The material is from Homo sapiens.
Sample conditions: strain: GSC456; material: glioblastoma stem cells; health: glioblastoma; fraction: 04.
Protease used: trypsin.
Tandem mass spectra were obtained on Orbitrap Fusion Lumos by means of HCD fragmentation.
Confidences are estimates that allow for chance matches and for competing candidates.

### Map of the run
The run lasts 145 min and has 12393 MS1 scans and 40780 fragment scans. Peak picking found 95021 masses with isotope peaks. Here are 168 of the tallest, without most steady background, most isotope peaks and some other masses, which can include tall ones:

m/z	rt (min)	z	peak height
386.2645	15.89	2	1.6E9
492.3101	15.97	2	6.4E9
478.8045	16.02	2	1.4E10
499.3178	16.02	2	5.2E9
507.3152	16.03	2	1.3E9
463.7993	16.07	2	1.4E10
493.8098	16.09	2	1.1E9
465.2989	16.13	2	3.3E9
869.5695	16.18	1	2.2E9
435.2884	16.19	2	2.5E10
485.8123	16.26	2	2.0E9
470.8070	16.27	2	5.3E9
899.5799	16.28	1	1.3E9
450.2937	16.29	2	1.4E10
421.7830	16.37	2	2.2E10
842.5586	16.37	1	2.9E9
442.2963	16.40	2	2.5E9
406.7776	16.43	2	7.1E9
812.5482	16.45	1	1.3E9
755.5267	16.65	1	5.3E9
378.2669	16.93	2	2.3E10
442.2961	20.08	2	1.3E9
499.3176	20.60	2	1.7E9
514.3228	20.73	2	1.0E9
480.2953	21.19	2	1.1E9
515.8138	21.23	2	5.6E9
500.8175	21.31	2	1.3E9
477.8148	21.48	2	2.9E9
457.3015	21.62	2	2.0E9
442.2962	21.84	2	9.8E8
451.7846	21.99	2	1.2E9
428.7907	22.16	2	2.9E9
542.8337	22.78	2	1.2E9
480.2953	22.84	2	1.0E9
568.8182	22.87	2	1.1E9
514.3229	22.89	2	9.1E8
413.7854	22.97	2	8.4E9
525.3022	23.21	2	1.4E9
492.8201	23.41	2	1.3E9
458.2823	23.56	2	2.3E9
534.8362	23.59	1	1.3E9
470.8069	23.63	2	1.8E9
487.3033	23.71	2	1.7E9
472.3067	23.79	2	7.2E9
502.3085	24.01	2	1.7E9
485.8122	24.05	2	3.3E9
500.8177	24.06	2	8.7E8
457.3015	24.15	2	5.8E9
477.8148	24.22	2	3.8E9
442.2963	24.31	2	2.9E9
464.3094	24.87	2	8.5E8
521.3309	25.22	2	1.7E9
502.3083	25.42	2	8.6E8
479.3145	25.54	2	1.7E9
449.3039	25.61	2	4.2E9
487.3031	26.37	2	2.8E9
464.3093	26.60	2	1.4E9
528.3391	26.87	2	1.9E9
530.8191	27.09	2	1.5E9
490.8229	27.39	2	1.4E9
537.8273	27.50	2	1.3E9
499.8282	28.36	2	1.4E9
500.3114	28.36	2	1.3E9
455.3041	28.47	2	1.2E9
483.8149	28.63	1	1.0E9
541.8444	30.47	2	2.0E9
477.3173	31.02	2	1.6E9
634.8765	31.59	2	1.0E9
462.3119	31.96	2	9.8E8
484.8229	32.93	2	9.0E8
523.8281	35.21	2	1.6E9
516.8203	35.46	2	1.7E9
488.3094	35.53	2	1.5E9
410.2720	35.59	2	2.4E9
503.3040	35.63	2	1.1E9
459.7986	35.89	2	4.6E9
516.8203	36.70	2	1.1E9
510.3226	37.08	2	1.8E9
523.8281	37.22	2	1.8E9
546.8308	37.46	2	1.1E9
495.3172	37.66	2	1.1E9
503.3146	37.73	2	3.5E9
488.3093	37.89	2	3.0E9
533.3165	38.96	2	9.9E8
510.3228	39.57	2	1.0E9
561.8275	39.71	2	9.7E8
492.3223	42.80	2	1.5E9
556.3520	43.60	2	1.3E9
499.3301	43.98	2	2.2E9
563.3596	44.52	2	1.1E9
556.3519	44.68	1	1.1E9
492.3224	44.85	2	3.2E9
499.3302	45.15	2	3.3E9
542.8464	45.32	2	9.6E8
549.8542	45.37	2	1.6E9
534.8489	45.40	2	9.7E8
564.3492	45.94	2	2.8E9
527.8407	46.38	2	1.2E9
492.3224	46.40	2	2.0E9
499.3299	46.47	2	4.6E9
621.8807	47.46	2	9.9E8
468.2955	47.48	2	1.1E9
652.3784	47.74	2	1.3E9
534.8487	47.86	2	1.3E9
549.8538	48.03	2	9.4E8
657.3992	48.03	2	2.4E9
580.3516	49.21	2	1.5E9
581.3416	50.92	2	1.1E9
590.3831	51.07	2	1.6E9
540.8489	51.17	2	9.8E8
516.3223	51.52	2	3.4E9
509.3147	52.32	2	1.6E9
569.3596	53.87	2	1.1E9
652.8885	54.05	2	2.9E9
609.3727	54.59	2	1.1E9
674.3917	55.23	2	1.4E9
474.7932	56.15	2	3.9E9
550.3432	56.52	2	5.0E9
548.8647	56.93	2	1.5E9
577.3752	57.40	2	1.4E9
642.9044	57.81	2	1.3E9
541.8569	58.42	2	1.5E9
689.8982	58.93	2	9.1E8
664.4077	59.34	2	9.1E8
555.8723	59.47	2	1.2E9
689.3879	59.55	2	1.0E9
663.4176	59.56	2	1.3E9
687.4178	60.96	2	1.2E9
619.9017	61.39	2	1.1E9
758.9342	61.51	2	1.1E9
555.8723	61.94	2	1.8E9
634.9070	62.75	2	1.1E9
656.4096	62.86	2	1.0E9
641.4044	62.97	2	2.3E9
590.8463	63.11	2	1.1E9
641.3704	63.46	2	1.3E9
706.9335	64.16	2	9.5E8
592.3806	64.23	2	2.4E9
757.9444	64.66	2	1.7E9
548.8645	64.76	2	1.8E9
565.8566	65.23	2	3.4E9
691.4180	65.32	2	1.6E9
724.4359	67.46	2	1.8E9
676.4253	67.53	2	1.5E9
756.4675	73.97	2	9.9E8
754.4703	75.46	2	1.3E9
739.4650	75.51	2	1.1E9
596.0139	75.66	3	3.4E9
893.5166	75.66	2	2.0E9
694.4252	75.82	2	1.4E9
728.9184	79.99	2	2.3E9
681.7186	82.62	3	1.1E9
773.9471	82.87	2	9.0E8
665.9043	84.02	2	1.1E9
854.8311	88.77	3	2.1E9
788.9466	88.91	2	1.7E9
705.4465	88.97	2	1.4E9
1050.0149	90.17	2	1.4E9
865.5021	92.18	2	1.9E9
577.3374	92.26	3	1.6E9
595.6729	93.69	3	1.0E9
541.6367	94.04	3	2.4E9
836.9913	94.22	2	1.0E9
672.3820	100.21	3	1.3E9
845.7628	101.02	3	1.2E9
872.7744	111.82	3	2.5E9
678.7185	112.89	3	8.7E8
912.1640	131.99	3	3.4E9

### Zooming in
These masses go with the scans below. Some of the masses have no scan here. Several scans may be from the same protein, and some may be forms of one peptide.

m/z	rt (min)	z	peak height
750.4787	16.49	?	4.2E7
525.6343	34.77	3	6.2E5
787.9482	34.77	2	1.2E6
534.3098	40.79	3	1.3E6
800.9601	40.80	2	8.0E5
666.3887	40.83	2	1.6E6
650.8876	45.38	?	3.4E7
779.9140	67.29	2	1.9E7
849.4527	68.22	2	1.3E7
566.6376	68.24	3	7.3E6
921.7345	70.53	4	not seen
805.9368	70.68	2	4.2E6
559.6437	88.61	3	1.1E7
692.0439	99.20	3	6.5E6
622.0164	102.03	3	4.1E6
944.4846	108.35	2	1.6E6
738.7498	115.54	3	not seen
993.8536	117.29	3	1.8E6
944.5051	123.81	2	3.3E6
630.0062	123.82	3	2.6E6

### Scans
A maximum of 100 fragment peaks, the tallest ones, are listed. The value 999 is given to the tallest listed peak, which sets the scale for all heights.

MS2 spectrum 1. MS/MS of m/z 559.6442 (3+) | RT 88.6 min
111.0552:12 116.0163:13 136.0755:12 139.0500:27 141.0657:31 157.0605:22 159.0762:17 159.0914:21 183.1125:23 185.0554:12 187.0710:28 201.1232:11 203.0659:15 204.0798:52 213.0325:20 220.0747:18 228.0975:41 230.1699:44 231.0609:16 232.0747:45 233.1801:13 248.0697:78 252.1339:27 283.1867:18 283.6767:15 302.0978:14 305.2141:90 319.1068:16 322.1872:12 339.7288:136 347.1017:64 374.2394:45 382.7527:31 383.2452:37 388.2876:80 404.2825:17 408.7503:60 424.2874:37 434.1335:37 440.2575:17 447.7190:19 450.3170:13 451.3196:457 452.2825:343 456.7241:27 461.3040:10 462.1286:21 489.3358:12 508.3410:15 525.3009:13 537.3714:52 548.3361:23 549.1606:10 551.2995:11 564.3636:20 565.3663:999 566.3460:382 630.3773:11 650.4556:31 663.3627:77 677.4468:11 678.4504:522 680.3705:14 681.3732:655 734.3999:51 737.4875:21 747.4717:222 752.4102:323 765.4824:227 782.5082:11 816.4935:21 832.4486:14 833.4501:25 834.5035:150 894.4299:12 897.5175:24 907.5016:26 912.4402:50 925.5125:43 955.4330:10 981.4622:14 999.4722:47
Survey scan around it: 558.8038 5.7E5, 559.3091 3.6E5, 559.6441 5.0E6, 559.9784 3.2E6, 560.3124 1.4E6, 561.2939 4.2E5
Labelled peaks: 451.3196 y1 +K[TMTpro]; 566.3460 y2 +D; 283.6767 y2^2; 681.3732 y3 +D; 752.4102 y4 +A; 912.4402 y5 +C[Carbamidomethyl]; 456.7241 y5^2; 999.4722 y6 +S; 452.2825 b1 +[TMTpro]-F; 565.3663 b2 +I; 678.4504 b3 +L; 765.4824 b4 +S; 925.5125 b5 +C[Carbamidomethyl]; 548.3361 y2-H2O; 663.3627 y3-H2O; 734.3999 y4-H2O; 894.4299 y5-H2O; 447.7190 y5-H2O^2; 981.4622 y6-H2O; 747.4717 b4-H2O; 907.5016 b5-H2O; 424.2874 a1; 537.3714 a2; 650.4556 a3; 737.4875 a4; 897.5175 a5; 159.0762 internal AD-CO; 183.1125 internal LS-H2O; 187.0710 internal AD; 201.1232 internal LS; 203.0659 internal DD-CO; 204.0798 internal C[Carbamidomethyl]A-CO; 220.0747 internal SC[Carbamidomethyl]-CO; 231.0609 internal DD; 232.0747 internal C[Carbamidomethyl]A; 248.0697 internal SC[Carbamidomethyl]; 302.0978 internal ADD; 319.1068 internal SC[Carbamidomethyl]A; 347.1017 internal C[Carbamidomethyl]AD; 434.1335 internal SC[Carbamidomethyl]AD; 462.1286 internal C[Carbamidomethyl]ADD; 305.2141 whole tag
Best hit: [TMTpro]-FILSC[Carbamidomethyl]ADDK[TMTpro]
Confidence in the match: 99%
From: Platelet-activating factor acetylhydrolase IB subunit beta (PAFAH1B1, P43034)

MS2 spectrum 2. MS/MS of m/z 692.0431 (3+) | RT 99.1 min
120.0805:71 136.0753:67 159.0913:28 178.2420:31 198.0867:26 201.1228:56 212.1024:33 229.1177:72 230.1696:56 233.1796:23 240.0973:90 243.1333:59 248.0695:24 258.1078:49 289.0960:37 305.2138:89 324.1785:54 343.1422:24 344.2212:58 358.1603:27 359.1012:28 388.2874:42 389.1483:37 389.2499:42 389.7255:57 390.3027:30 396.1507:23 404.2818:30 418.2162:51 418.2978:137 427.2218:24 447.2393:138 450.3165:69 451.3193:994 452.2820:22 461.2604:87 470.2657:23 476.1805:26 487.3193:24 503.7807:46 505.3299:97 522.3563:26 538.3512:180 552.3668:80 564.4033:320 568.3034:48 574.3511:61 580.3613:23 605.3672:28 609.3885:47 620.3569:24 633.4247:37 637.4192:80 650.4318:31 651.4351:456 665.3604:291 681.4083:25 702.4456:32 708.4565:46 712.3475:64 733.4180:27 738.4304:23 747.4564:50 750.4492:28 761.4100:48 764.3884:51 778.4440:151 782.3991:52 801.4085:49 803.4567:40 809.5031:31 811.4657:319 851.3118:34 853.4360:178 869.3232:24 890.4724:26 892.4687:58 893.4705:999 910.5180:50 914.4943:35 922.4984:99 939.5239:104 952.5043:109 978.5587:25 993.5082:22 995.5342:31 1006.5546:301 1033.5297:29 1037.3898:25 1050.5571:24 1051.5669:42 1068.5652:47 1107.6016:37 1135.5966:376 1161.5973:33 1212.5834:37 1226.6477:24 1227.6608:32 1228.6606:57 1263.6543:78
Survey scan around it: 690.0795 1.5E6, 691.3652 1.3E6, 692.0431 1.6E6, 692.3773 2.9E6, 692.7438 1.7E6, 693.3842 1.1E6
Labelled peaks: 451.3193 y1 +K[TMTpro]; 564.4033 y2 +L; 651.4351 y3 +S; 811.4657 y4 +C[Carbamidomethyl]; 939.5239 y5 +Q; 470.2657 y5^2; 1068.5652 y6 +E; 418.2978 b1 +[TMTpro]-L; 505.3299 b2 +S; 665.3604 b3 +C[Carbamidomethyl]; 778.4440 b4 +L; 893.4705 b5 +D; 1006.5546 b6 +L; 1135.5966 b7 +E; 1263.6543 b8 +Q; 633.4247 y3-H2O; 922.4984 y5-NH3; 461.2604 y5-H2O^2; 1050.5571 y6-H2O; 487.3193 b2-H2O; 390.3027 a1; 750.4492 a4; 978.5587 a6; 1107.6016 a7; 201.1228 internal SL; 229.1177 internal LD; 240.0973 internal EQ-H2O; 243.1333 internal LE; 248.0695 internal SC[Carbamidomethyl]; 258.1078 internal EQ; 289.0960 internal QC[Carbamidomethyl]; 358.1603 internal DLE; 389.1483 internal C[Carbamidomethyl]LD; 476.1805 internal SC[Carbamidomethyl]LD; 305.2138 whole tag
Best hit: [TMTpro]-LSC[Carbamidomethyl]LDLEQC[Carbamidomethyl]SLK[TMTpro]
Confidence in the match: 99%
From: Mucosa-associated lymphoid tissue lymphoma translocation protein 1 (MALT1, Q9UDY8)

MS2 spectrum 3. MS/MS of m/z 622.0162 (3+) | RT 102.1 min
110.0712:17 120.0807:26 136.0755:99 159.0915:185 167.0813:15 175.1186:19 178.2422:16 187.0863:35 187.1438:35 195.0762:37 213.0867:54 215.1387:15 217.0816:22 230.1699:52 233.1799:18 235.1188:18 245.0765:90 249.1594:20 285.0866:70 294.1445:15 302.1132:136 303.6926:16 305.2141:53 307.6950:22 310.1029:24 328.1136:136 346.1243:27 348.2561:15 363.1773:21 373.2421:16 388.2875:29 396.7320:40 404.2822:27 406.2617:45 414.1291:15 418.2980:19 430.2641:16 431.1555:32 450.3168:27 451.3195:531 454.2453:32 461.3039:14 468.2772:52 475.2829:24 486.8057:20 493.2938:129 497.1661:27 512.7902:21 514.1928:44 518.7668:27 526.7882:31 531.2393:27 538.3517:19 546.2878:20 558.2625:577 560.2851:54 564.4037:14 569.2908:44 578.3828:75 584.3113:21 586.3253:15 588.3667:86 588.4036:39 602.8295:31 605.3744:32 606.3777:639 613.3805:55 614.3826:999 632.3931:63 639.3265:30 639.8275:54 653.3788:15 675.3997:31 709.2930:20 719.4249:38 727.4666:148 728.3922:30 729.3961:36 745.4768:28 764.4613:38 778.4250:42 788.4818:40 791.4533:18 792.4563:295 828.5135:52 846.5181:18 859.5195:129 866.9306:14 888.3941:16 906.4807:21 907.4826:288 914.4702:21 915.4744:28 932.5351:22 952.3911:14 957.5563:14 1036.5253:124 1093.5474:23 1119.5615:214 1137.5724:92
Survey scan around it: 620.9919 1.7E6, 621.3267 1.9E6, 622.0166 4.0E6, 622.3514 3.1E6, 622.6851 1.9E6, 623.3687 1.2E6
Labelled peaks: 451.3195 y1 +K[TMTpro]; 614.3826 y2 +Y; 307.6950 y2^2; 727.4666 y3 +L; 828.5135 y4 +T; 957.5563 y5 +E; 406.2617 b1 +[TMTpro]-T; 493.2938 b2 +S; 606.3777 b3 +I; 792.4563 b4 +W; 907.4826 b5 +D; 1036.5253 b6 +E; 1137.5724 b7 +T; 475.2829 b2-H2O; 588.3667 b3-H2O; 1119.5615 b7-H2O; 578.3828 a3; 764.4613 a4; 187.1438 internal TL-CO; 215.1387 internal TL; 217.0816 internal DE-CO; 245.0765 internal DE; 302.1132 internal WD; 328.1136 internal DET-H2O; 346.1243 internal DET; 431.1555 internal WDE; 136.0755 Y immonium; 159.0915 W immonium; 305.2141 whole tag
Best hit: [TMTpro]-TSIWDETLYK[TMTpro]
Confidence in the match: 99%
From: Ras-related GTP-binding protein B (RRAGB, Q5VZM2) (or a close relative)

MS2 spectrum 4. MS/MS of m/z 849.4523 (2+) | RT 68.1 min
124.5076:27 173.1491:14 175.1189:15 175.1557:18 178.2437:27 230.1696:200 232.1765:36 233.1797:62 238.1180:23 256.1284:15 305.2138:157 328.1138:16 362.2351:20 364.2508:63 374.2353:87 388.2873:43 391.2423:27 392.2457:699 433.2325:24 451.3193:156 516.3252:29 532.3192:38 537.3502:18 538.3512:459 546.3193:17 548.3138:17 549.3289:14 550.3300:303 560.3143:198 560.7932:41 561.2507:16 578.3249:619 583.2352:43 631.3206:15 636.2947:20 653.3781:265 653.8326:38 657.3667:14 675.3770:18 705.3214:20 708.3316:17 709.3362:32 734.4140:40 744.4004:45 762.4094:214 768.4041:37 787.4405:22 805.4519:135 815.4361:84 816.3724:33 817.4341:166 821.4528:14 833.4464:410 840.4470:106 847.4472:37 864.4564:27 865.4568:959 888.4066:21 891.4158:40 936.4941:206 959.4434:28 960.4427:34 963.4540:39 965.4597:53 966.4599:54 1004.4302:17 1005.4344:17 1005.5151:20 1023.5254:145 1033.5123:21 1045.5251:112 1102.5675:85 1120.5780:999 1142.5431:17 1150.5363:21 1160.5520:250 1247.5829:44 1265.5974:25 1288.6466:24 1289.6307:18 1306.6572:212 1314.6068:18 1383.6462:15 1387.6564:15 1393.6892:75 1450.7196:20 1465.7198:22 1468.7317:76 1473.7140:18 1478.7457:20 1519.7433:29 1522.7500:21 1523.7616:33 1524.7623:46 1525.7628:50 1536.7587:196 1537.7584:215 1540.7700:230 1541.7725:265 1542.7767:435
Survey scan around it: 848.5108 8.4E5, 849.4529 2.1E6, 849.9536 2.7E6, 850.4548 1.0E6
Labelled peaks: 451.3193 y1 +K[TMTpro]; 538.3512 y2 +S; 653.3781 y3 +D; 768.4041 y4 +D; 865.4568 y5 +P; 433.2325 y5^2; 936.4941 y6 +A; 1023.5254 y7 +S; 1120.5780 y8 +P; 560.7932 y8^2; 1306.6572 y9 +W; 653.8326 y9^2; 392.2457 b1 +[TMTpro]-S; 578.3249 b2 +W; 675.3770 b3 +P; 762.4094 b4 +S; 833.4464 b5 +A; 1045.5251 b7 +PD; 1160.5520 b8 +D; 1247.5829 b9 +S; 847.4472 y5-H2O; 1005.5151 y7-H2O; 1102.5675 y8-H2O; 1288.6466 y9-H2O; 1289.6307 y9-NH3; 560.3143 b2-H2O; 657.3667 b3-H2O; 744.4004 b4-H2O; 815.4361 b5-H2O; 1142.5431 b8-H2O; 364.2508 a1; 550.3300 a2; 734.4140 a4; 805.4519 a5; 840.4470 prec-H2O^2; 238.1180 internal PSA-H2O; 256.1284 internal PSA; 328.1138 internal PDD; 583.2352 internal PSAPDD; 305.2138 whole tag
Best hit: [TMTpro]-SWPSAPDDSK[TMTpro]
Confidence in the match: 99%
From: PDZ and LIM domain protein 4 (PDLIM4, P50479)

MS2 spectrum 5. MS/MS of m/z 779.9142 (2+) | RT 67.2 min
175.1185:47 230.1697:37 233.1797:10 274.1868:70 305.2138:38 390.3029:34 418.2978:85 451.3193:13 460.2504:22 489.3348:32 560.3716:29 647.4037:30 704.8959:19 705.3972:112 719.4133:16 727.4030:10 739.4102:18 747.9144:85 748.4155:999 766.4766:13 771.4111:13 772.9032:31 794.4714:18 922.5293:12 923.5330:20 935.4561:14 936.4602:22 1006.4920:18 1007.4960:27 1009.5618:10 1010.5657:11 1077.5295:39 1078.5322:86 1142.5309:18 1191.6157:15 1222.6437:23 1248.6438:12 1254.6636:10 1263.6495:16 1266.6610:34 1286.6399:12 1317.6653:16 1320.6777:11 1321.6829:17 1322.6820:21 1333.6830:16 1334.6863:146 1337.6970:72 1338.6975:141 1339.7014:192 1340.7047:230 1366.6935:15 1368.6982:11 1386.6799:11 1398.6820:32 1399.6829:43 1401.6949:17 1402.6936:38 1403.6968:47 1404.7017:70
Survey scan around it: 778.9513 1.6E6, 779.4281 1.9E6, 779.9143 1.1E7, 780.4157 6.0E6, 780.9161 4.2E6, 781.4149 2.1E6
Labelled peaks: 175.1185 y1 +R; 274.1868 y2 +V; 418.2978 b1 +[TMTpro]-L; 489.3348 b2 +A; 560.3716 b3 +A; 647.4037 b4 +S; 794.4714 b5 +F; 922.5293 b6 +Q; 1009.5618 b7 +S; 935.4561 y8-CH4SO; 1006.4920 y9-CH4SO; 1077.5295 y10-CH4SO; 1366.6935 b10-H2O; 390.3029 a1; 766.4766 a5; 747.9144 prec-CH4SO^2; 305.2138 whole tag; 1010.5657 b7 M+1
Best hit: [TMTpro]-LAASFQSM[Oxidation]EVR
Confidence in the match: 90%
From: Ras-related GTP-binding protein B (RRAGB, Q5VZM2) (or a close relative)

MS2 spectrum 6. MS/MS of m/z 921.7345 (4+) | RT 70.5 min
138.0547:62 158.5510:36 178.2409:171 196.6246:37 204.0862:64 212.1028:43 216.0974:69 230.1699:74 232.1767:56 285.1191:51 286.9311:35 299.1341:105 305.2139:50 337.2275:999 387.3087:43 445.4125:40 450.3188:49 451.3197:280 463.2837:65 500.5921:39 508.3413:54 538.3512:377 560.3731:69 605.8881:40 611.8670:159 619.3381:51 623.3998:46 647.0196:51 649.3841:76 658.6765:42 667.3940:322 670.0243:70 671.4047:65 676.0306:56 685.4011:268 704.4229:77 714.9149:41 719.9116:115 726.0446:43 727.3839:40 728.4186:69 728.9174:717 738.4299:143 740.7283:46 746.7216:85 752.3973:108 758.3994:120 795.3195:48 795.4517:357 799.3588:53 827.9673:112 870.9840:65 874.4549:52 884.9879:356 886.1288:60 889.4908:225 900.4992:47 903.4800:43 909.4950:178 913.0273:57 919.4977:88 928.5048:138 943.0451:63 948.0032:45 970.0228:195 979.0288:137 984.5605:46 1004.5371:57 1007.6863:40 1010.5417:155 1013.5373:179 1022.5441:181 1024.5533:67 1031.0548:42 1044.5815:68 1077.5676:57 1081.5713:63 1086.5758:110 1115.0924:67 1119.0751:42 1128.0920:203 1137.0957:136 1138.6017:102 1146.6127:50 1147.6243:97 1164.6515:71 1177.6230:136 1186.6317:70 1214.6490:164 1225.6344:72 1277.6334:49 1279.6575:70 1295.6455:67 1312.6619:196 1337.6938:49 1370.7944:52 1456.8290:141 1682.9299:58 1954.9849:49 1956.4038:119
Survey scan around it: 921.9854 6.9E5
Labelled peaks: 451.3197 y1 +K[TMTpro]; 538.3512 y2 +S; 667.3940 y3 +E; 738.4299 y4 +A; 795.4517 y5 +G; 909.4950 y6 +N; 1010.5417 y7 +T; 1081.5713 y8 +A; 1138.6017 y9 +G; 1225.6344 y10 +S; 1312.6619 y11 +S; 611.8670 b5^2; 685.4011 b6^2 +F; 1456.8290 b7 +S; 728.9174 b7^2; 827.9673 b9^2 +PT; 884.9879 b10^2 +N; 928.5048 b11^2 +S; 979.0288 b12^2 +T; 1022.5441 b13^2 +S; 1086.5758 b14^2 +Q; 1137.0957 b15^2 +T; 1186.6317 b16^2 +V; 1337.6938 b20^2; 649.3841 y3-H2O; 1295.6455 y11-NH3; 719.9116 b7-H2O^2; 919.4977 b11-H2O^2; 970.0228 b12-H2O^2; 1013.5373 b13-H2O^2; 1077.5676 b14-H2O^2; 1128.0920 b15-H2O^2; 1177.6230 b16-H2O^2; 216.0974 internal TN; 305.2139 whole tag
Best hit: [TMTpro]-IK[TMTpro]ENEFSPTNSTSQTVSSGATNGAESK[TMTpro]
Confidence in the match: 99%
From: Adenomatous polyposis coli protein (APC, P25054)

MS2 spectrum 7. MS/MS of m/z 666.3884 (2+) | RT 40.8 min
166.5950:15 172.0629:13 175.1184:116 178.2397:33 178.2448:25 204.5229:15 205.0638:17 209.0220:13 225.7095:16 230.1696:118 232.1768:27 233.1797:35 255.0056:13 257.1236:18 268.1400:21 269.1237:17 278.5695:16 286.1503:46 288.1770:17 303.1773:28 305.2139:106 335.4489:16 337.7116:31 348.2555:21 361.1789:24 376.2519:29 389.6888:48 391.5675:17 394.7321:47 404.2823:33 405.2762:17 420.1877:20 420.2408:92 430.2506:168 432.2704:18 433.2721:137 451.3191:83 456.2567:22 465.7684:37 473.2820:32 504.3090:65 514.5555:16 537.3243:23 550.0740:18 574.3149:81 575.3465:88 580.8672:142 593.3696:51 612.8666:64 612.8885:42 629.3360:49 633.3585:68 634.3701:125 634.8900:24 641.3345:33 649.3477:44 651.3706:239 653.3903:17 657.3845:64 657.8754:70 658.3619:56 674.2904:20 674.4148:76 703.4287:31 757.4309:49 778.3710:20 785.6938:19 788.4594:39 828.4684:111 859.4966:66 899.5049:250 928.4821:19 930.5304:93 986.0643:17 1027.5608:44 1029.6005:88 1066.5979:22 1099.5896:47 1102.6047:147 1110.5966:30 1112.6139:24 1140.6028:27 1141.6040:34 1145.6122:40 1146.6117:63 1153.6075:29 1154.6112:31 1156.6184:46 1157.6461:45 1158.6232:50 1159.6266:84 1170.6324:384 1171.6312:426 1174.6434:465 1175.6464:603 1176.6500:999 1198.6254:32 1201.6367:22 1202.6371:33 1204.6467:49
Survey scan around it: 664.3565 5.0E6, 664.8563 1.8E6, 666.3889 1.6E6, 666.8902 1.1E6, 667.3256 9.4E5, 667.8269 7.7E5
Labelled peaks: 175.1184 y1 +R; 303.1773 y2 +Q; 473.2820 y4 +AV; 658.3619 y6 +NA; 757.4309 y7 +V; 828.4684 y8 +A; 899.5049 y9 +A; 433.2721 b1 +[TMTpro]-Q; 504.3090 b2 +A; 575.3465 b3 +A; 674.4148 b4 +V; 788.4594 b5 +N; 859.4966 b6 +A; 930.5304 b7 +A; 1029.6005 b8 +V; 286.1503 y2-NH3; 456.2567 y4-NH3; 641.3345 y6-NH3; 405.2762 a1; 657.3845 prec-H2O^2; 657.8754 prec-NH3^2; 257.1236 internal NAA; 305.2139 whole tag
Best hit: [TMTpro]-QAAVNAAVQR
Confidence in the match: 99%
From: Adenomatous polyposis coli protein (APC, P25054)

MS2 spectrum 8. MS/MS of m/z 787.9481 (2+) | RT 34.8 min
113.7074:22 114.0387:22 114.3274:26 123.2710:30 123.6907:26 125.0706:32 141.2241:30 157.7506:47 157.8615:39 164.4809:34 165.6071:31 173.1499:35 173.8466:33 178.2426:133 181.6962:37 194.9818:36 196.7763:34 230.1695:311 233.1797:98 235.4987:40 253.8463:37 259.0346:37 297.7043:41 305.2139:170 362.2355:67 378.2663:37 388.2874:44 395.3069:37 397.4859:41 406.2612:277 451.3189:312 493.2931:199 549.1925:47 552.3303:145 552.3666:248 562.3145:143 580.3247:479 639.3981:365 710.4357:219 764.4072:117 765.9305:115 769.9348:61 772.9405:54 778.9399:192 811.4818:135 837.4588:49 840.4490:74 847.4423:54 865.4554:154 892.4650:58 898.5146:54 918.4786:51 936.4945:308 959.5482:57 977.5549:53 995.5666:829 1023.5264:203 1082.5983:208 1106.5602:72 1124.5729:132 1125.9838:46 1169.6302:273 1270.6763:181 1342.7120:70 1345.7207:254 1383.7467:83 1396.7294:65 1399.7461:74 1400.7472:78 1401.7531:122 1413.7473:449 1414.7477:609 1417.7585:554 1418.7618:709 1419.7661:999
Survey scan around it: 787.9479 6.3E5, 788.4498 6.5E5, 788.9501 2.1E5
Labelled peaks: 451.3189 y1 +K[TMTpro]; 552.3666 y2 +T; 639.3981 y3 +S; 710.4357 y4 +A; 811.4818 y5 +T; 898.5146 y6 +S; 995.5666 y7 +P; 1082.5983 y8 +S; 1169.6302 y9 +S; 406.2612 b1 +[TMTpro]-T; 493.2931 b2 +S; 580.3247 b3 +S; 764.4072 b5 +PS; 865.4554 b6 +T; 936.4945 b7 +A; 1023.5264 b8 +S; 1124.5729 b9 +T; 977.5549 y7-H2O; 562.3145 b3-H2O; 847.4423 b6-H2O; 918.4786 b7-H2O; 1106.5602 b9-H2O; 378.2663 a1; 552.3303 a3; 837.4588 a6; 778.9399 prec-H2O^2; 305.2139 whole tag
Best hit: [TMTpro]-TSSPSTASTK[TMTpro]
Confidence in the match: 99%
From: Adenomatous polyposis coli protein (APC, P25054)

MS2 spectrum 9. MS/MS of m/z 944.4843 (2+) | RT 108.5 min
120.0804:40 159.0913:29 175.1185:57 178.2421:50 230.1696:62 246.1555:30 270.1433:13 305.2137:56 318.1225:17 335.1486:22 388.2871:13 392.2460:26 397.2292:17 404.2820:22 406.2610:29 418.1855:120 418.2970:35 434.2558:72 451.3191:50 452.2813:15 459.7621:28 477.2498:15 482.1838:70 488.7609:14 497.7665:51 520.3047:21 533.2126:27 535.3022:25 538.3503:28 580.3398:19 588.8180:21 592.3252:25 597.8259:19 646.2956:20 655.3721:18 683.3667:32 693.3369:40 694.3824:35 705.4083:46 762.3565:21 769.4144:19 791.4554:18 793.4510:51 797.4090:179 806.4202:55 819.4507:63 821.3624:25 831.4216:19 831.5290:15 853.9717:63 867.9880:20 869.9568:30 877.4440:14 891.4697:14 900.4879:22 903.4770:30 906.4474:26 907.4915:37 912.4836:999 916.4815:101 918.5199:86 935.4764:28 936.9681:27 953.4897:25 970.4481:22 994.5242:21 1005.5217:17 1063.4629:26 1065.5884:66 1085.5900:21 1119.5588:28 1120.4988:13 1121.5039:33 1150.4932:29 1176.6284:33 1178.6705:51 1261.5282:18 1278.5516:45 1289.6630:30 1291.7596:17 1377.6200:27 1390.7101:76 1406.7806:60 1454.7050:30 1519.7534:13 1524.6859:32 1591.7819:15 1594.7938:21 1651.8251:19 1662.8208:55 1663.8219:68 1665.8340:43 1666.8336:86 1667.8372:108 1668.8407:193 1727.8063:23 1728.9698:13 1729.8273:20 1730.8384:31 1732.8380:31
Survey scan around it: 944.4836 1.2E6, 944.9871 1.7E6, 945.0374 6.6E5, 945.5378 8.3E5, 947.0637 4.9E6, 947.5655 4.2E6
Labelled peaks: 175.1185 y1 +R; 335.1486 y2 +C[Carbamidomethyl]; 482.1838 y3 +M[Oxidation]; 970.4481 y7; 1454.7050 y12; 434.2558 b1 +[TMTpro]-E; 535.3022 b2 +T; 592.3252 b3 +G; 705.4083 b4 +L; 819.4507 b5 +N; 918.5199 b6 +V; 1065.5884 b7 +F; 1178.6705 b8 +L; 1291.7596 b9 +L; 1406.7806 b10 +D; 318.1225 y2-NH3; 418.1855 y3-CH4SO; 533.2126 y4-CH4SO; 646.2956 y5-CH4SO; 906.4474 y7-CH4SO; 1005.5217 y8-CH4SO; 1119.5588 y9-CH4SO; 1289.6630 y11-CH4SO; 1390.7101 y12-CH4SO; 406.2610 a1; 791.4554 a5; 912.4836 prec-CH4SO^2; 935.4764 prec-H2O^2; 120.0804 F immonium; 305.2137 whole tag
Best hit: [TMTpro]-ETGLNVFLLDM[Oxidation]C[Carbamidomethyl]R
Confidence in the match: 99%
From: Mucosa-associated lymphoid tissue lymphoma translocation protein 1 (MALT1, Q9UDY8)

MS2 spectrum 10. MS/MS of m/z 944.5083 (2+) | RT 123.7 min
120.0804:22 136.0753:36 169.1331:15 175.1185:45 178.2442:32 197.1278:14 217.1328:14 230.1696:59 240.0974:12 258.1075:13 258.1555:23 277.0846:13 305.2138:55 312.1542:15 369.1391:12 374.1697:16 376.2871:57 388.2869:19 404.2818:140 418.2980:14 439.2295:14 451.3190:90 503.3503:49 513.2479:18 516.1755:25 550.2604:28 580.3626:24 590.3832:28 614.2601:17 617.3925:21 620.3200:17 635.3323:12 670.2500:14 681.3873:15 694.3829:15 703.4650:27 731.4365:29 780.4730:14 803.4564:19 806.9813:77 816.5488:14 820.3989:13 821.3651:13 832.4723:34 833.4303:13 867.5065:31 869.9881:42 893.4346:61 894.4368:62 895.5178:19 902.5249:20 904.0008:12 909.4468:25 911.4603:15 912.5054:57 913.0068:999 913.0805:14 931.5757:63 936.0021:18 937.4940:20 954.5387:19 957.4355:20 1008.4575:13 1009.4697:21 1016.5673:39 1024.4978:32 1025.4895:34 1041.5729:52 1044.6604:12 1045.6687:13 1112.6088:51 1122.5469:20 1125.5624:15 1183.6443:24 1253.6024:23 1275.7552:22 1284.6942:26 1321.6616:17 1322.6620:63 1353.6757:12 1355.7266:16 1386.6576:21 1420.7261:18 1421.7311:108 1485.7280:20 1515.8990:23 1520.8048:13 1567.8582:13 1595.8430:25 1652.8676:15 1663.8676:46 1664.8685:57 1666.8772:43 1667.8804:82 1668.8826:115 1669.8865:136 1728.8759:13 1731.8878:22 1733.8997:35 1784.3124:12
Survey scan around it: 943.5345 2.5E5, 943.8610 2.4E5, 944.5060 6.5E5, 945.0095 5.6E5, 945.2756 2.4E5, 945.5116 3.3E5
Labelled peaks: 175.1185 y1 +R; 614.2601 y4 +YEM[Oxidation]; 957.4355 y7 +LTE; 404.2818 b1 +[TMTpro]-V; 503.3503 b2 +V; 590.3832 b3 +S; 703.4650 b4 +L; 816.5488 b5 +L; 931.5757 b6 +D; 1044.6604 b7 +L; 258.1555 y2-CH4SO; 550.2604 y4-CH4SO; 893.4346 y7-CH4SO; 1008.4575 y8-CH4SO; 1321.6616 y11-CH4SO; 1420.7261 y12-CH4SO; 376.2871 a1; 912.5054 prec-CH4SO^2; 136.0753 Y immonium; 305.2138 whole tag; 894.4368 y7-CH4SO M+1; 1045.6687 b7 M+1
Best hit: [TMTpro]-VVSLLDLTEYEM[Oxidation]R
Confidence in the match: 90%
From: Mucosa-associated lymphoid tissue lymphoma translocation protein 1 (MALT1, Q9UDY8)

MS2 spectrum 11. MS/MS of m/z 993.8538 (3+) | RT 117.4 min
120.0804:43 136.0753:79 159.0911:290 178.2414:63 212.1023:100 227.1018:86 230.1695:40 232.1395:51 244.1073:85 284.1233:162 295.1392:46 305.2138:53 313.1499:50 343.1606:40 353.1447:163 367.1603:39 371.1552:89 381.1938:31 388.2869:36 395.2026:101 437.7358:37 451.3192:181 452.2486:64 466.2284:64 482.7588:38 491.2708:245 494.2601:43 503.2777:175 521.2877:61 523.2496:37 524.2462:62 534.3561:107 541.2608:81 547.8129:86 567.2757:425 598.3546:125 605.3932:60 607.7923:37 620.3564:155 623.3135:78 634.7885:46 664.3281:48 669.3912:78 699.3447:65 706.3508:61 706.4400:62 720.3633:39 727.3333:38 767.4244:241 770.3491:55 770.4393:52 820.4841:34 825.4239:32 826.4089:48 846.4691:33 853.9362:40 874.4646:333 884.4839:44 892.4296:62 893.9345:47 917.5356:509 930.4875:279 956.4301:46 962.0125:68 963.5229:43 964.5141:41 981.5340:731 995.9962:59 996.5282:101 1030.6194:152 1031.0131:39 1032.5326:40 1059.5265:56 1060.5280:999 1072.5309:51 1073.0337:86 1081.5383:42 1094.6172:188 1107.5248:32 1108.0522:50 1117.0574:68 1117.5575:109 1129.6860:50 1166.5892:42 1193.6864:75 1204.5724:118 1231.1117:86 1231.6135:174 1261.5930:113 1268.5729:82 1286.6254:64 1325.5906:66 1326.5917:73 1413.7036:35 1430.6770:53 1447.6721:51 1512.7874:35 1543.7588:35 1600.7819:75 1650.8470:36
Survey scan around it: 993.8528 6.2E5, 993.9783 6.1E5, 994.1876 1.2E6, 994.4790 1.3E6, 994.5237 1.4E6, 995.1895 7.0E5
Labelled peaks: 451.3192 y1 +K[TMTpro]; 598.3546 y2 +M[Oxidation]; 669.3912 y3 +A; 770.4393 y4 +T; 884.4839 y5 +N; 981.5340 y6 +P; 491.2708 y6^2; 1094.6172 y7 +L; 547.8129 y7^2; 1193.6864 y8 +V; 452.2486 b1 +[TMTpro]-M[Oxidation]; 567.2757 b2 +D; 664.3281 b3 +P; 874.4646 b5 +PL; 1060.5280 b7 +GE; 1286.6254 b9 +PE; 1430.6770 b11 +GS; 1543.7588 b12 +L; 1600.7819 b13 +G; 534.3561 y2-CH4SO; 605.3932 y3-CH4SO; 706.4400 y4-CH4SO; 820.4841 y5-CH4SO; 917.5356 y6-CH4SO; 963.5229 y6-H2O; 964.5141 y6-NH3; 482.7588 y6-NH3^2; 1030.6194 y7-CH4SO; 1129.6860 y8-CH4SO; 503.2777 b2-CH4SO; 996.5282 b7-CH4SO; 846.4691 a5; 1032.5326 a7; 212.1023 internal PN; 227.1018 internal EP; 244.1073 internal GW; 284.1233 internal GEP; 295.1392 internal PNT-H2O; 313.1499 internal PNT; 371.1552 internal PEGS; 494.2601 internal PPLGE; 541.2608 internal PEGSLG; 159.0911 W immonium; 305.2138 whole tag
Best hit: [TMTpro]-M[Oxidation]DPPLGEPEGSLGWVLPNTAM[Oxidation]K[TMTpro]
Confidence in the match: 99%
From: Ras-related GTP-binding protein B (RRAGB, Q5VZM2)

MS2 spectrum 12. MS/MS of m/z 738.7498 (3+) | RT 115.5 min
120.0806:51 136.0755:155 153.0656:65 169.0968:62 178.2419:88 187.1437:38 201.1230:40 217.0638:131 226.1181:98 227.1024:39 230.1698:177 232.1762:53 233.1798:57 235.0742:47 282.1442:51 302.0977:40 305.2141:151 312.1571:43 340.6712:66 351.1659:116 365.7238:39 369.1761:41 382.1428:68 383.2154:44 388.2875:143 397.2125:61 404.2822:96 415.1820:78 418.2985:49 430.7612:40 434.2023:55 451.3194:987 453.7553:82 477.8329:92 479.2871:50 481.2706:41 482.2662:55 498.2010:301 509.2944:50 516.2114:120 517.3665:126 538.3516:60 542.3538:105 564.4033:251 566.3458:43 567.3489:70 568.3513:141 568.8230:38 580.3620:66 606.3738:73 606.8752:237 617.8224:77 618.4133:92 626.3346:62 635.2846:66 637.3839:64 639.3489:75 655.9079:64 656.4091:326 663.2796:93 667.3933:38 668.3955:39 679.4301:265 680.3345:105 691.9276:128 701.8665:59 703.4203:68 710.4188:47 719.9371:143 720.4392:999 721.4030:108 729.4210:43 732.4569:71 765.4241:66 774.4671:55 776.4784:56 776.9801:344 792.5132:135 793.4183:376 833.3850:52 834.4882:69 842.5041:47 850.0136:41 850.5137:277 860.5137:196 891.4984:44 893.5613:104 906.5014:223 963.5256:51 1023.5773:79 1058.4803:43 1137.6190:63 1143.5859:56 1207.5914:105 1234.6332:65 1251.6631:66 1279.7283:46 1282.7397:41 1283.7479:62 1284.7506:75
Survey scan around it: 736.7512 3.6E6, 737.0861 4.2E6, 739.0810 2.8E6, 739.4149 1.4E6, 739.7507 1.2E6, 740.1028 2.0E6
Labelled peaks: 451.3194 y1 +K[TMTpro]; 564.4033 y2 +L; 679.4301 y3 +D; 792.5132 y4 +L; 893.5613 y5 +T; 680.3345 b4; 793.4183 b5 +I; 906.5014 b6 +L; 963.5256 b7 +G; 1207.5914 b9 +ED; 729.4210 b5-CH4SO; 842.5041 b6-CH4SO; 765.4241 a5; 302.0977 internal GED; 415.1820 internal LGED; 305.2141 whole tag
Best hit: [TMTpro]-NM[Oxidation]GGILGEDLTLDLK[TMTpro] picked at isotope +1
Confidence in the match: 99%
From: Adenomatous polyposis coli protein (APC, P25054)

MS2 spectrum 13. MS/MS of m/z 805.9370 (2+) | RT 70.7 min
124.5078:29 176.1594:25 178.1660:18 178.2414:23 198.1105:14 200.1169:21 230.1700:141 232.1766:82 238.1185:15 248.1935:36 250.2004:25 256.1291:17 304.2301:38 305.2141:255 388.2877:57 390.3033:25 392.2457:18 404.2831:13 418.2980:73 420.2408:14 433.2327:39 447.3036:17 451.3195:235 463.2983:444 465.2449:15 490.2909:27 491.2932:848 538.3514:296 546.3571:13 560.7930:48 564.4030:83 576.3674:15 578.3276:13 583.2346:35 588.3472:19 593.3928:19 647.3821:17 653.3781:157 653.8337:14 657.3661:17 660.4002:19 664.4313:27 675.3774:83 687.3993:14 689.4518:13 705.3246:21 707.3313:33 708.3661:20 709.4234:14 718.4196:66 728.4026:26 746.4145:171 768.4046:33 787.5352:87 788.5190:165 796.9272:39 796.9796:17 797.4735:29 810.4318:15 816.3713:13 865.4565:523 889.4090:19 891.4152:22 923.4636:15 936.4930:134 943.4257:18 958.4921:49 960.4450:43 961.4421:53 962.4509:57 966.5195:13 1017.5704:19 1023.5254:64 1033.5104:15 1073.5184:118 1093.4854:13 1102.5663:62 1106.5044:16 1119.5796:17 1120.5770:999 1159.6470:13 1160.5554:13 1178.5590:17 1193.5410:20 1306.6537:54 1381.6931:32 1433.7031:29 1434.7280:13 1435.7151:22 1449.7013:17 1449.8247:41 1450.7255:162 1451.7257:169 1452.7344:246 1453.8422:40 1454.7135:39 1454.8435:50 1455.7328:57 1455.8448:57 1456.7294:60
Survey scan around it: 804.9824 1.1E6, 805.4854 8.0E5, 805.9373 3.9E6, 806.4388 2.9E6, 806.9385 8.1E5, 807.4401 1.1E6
Compared with scan 4, the neutral mass is about 87.03 Da lighter. Recurring here: that scan's y3, y4, y5, y5^2, y6, y7, y8 and y8^2. Moved by the same mass: scan 4's b2 to 491.2932 (b1 here), b3 to 588.3472 (b2 here), b4 to 675.3774 (b3 here), b5 to 746.4145 (b4 here), b7 to 958.4921 (b6 here).
Labelled peaks: 451.3195 y1 +K[TMTpro]; 538.3514 y2 +S; 653.3781 y3 +D; 768.4046 y4 +D; 865.4565 y5 +P; 433.2327 y5^2; 936.4930 y6 +A; 1023.5254 y7 +S; 1120.5770 y8 +P; 560.7930 y8^2; 491.2932 b1 +[TMTpro]-W; 588.3472 b2 +P; 675.3774 b3 +S; 746.4145 b4 +A; 958.4921 b6 +PD; 1073.5184 b7 +D; 1160.5554 b8 +S; 1102.5663 y8-H2O; 657.3661 b3-H2O; 728.4026 b4-H2O; 463.2983 a1; 647.3821 a3; 718.4196 a4; 796.9272 prec-H2O^2; 238.1185 internal PSA-H2O; 256.1291 internal PSA; 583.2346 internal PSAPDD; 305.2141 whole tag
Best hit: [TMTpro]-WPSAPDDSK[TMTpro]
Confidence in the match: 99%
From: PDZ and LIM domain protein 4 (PDLIM4, P50479)

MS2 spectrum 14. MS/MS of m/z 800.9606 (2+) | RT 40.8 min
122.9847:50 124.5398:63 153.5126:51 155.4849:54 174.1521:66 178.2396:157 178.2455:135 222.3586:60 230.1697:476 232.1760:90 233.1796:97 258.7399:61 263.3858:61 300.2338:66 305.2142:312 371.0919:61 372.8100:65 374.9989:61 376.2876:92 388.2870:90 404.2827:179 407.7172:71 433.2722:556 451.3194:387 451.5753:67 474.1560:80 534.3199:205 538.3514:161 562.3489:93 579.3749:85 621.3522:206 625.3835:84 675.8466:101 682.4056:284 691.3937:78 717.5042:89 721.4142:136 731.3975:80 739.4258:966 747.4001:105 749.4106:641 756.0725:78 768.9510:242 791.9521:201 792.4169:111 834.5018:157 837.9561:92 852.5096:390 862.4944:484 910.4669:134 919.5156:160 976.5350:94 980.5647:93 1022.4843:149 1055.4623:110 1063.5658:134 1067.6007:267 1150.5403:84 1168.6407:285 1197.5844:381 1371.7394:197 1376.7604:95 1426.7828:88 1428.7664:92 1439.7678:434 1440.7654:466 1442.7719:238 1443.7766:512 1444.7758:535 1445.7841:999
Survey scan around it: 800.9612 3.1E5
Labelled peaks: 451.3194 y1 +K[TMTpro]; 538.3514 y2 +S; 625.3835 y3 +S; 682.4056 y4 +G; 739.4258 y5 +G; 852.5096 y6 +I; 980.5647 y7 +Q; 1067.6007 y8 +S; 1168.6407 y9 +T; 433.2722 b1 +[TMTpro]-Q; 534.3199 b2 +T; 621.3522 b3 +S; 749.4106 b4 +Q; 862.4944 b5 +I; 919.5156 b6 +G; 976.5350 b7 +G; 1063.5658 b8 +S; 721.4142 y5-H2O; 834.5018 y6-H2O; 731.3975 b4-H2O; 791.9521 prec-H2O^2; 305.2142 whole tag
Best hit: [TMTpro]-QTSQIGGSSK[TMTpro]
Confidence in the match: 99%
From: Adenomatous polyposis coli protein (APC, P25054)
Probably mixed in: [TMTpro]-VGTEC[Carbamidomethyl]GNQK[TMTpro], 2+, precursor 800.93. Ions: 562.3489 b3; 579.3749 y2; 691.3937 b4; 910.4669 y5; 1022.4843 b7; 1150.5403 b8; 1197.5844 y8

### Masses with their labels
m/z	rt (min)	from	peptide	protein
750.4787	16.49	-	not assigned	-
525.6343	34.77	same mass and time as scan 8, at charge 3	[TMTpro]-TSSPSTASTK[TMTpro]	APC
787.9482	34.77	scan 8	[TMTpro]-TSSPSTASTK[TMTpro]	APC
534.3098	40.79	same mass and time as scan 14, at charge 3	[TMTpro]-QTSQIGGSSK[TMTpro]	APC
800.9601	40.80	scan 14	[TMTpro]-QTSQIGGSSK[TMTpro]	APC
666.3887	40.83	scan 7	[TMTpro]-QAAVNAAVQR	APC
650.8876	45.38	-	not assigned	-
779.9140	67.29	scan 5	[TMTpro]-LAASFQSM[Oxidation]EVR	RRAGB (or a close relative)
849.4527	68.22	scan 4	[TMTpro]-SWPSAPDDSK[TMTpro]	PDLIM4
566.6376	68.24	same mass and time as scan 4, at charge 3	[TMTpro]-SWPSAPDDSK[TMTpro]	PDLIM4
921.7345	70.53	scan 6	[TMTpro]-IK[TMTpro]ENEFSPTNSTSQTVSSGATNGAESK[TMTpro]	APC
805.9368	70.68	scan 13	[TMTpro]-WPSAPDDSK[TMTpro]	PDLIM4
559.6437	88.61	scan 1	[TMTpro]-FILSC[Carbamidomethyl]ADDK[TMTpro]	PAFAH1B1
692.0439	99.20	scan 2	[TMTpro]-LSC[Carbamidomethyl]LDLEQC[Carbamidomethyl]SLK[TMTpro]	MALT1
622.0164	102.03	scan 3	[TMTpro]-TSIWDETLYK[TMTpro]	RRAGB (or a close relative)
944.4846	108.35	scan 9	[TMTpro]-ETGLNVFLLDM[Oxidation]C[Carbamidomethyl]R	MALT1
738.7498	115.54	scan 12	[TMTpro]-NM[Oxidation]GGILGEDLTLDLK[TMTpro] picked at isotope +1	APC
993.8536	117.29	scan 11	[TMTpro]-M[Oxidation]DPPLGEPEGSLGWVLPNTAM[Oxidation]K[TMTpro]	RRAGB
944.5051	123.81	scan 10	[TMTpro]-VVSLLDLTEYEM[Oxidation]R	MALT1
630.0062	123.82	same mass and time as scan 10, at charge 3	[TMTpro]-VVSLLDLTEYEM[Oxidation]R	MALT1

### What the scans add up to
- Scans 2, 9 and 10: 3 peptides of Mucosa-associated lymphoid tissue lymphoma translocation protein 1 (MALT1, Q9UDY8). These scans cover residues 69-80, 380-392 and 453-465 of its 824 residues.
- Scans 3, 5 and 11: 3 peptides of Ras-related GTP-binding protein B (RRAGB, Q5VZM2). These scans cover residues 19-40, 223-232 and 306-316 of its 374 residues. 2 of the peptides could also come from a close relative.
- Scans 4 and 13: 2 peptides of PDZ and LIM domain protein 4 (PDLIM4, P50479). These scans cover residues 87-96 of its 330 residues.
- Scans 6, 7, 8, 12 and 14: 5 peptides of Adenomatous polyposis coli protein (APC, P25054). These scans cover residues 1469-1478, 2067-2081, 2288-2297, 2348-2357 and 2615-2641 of its 2843 residues.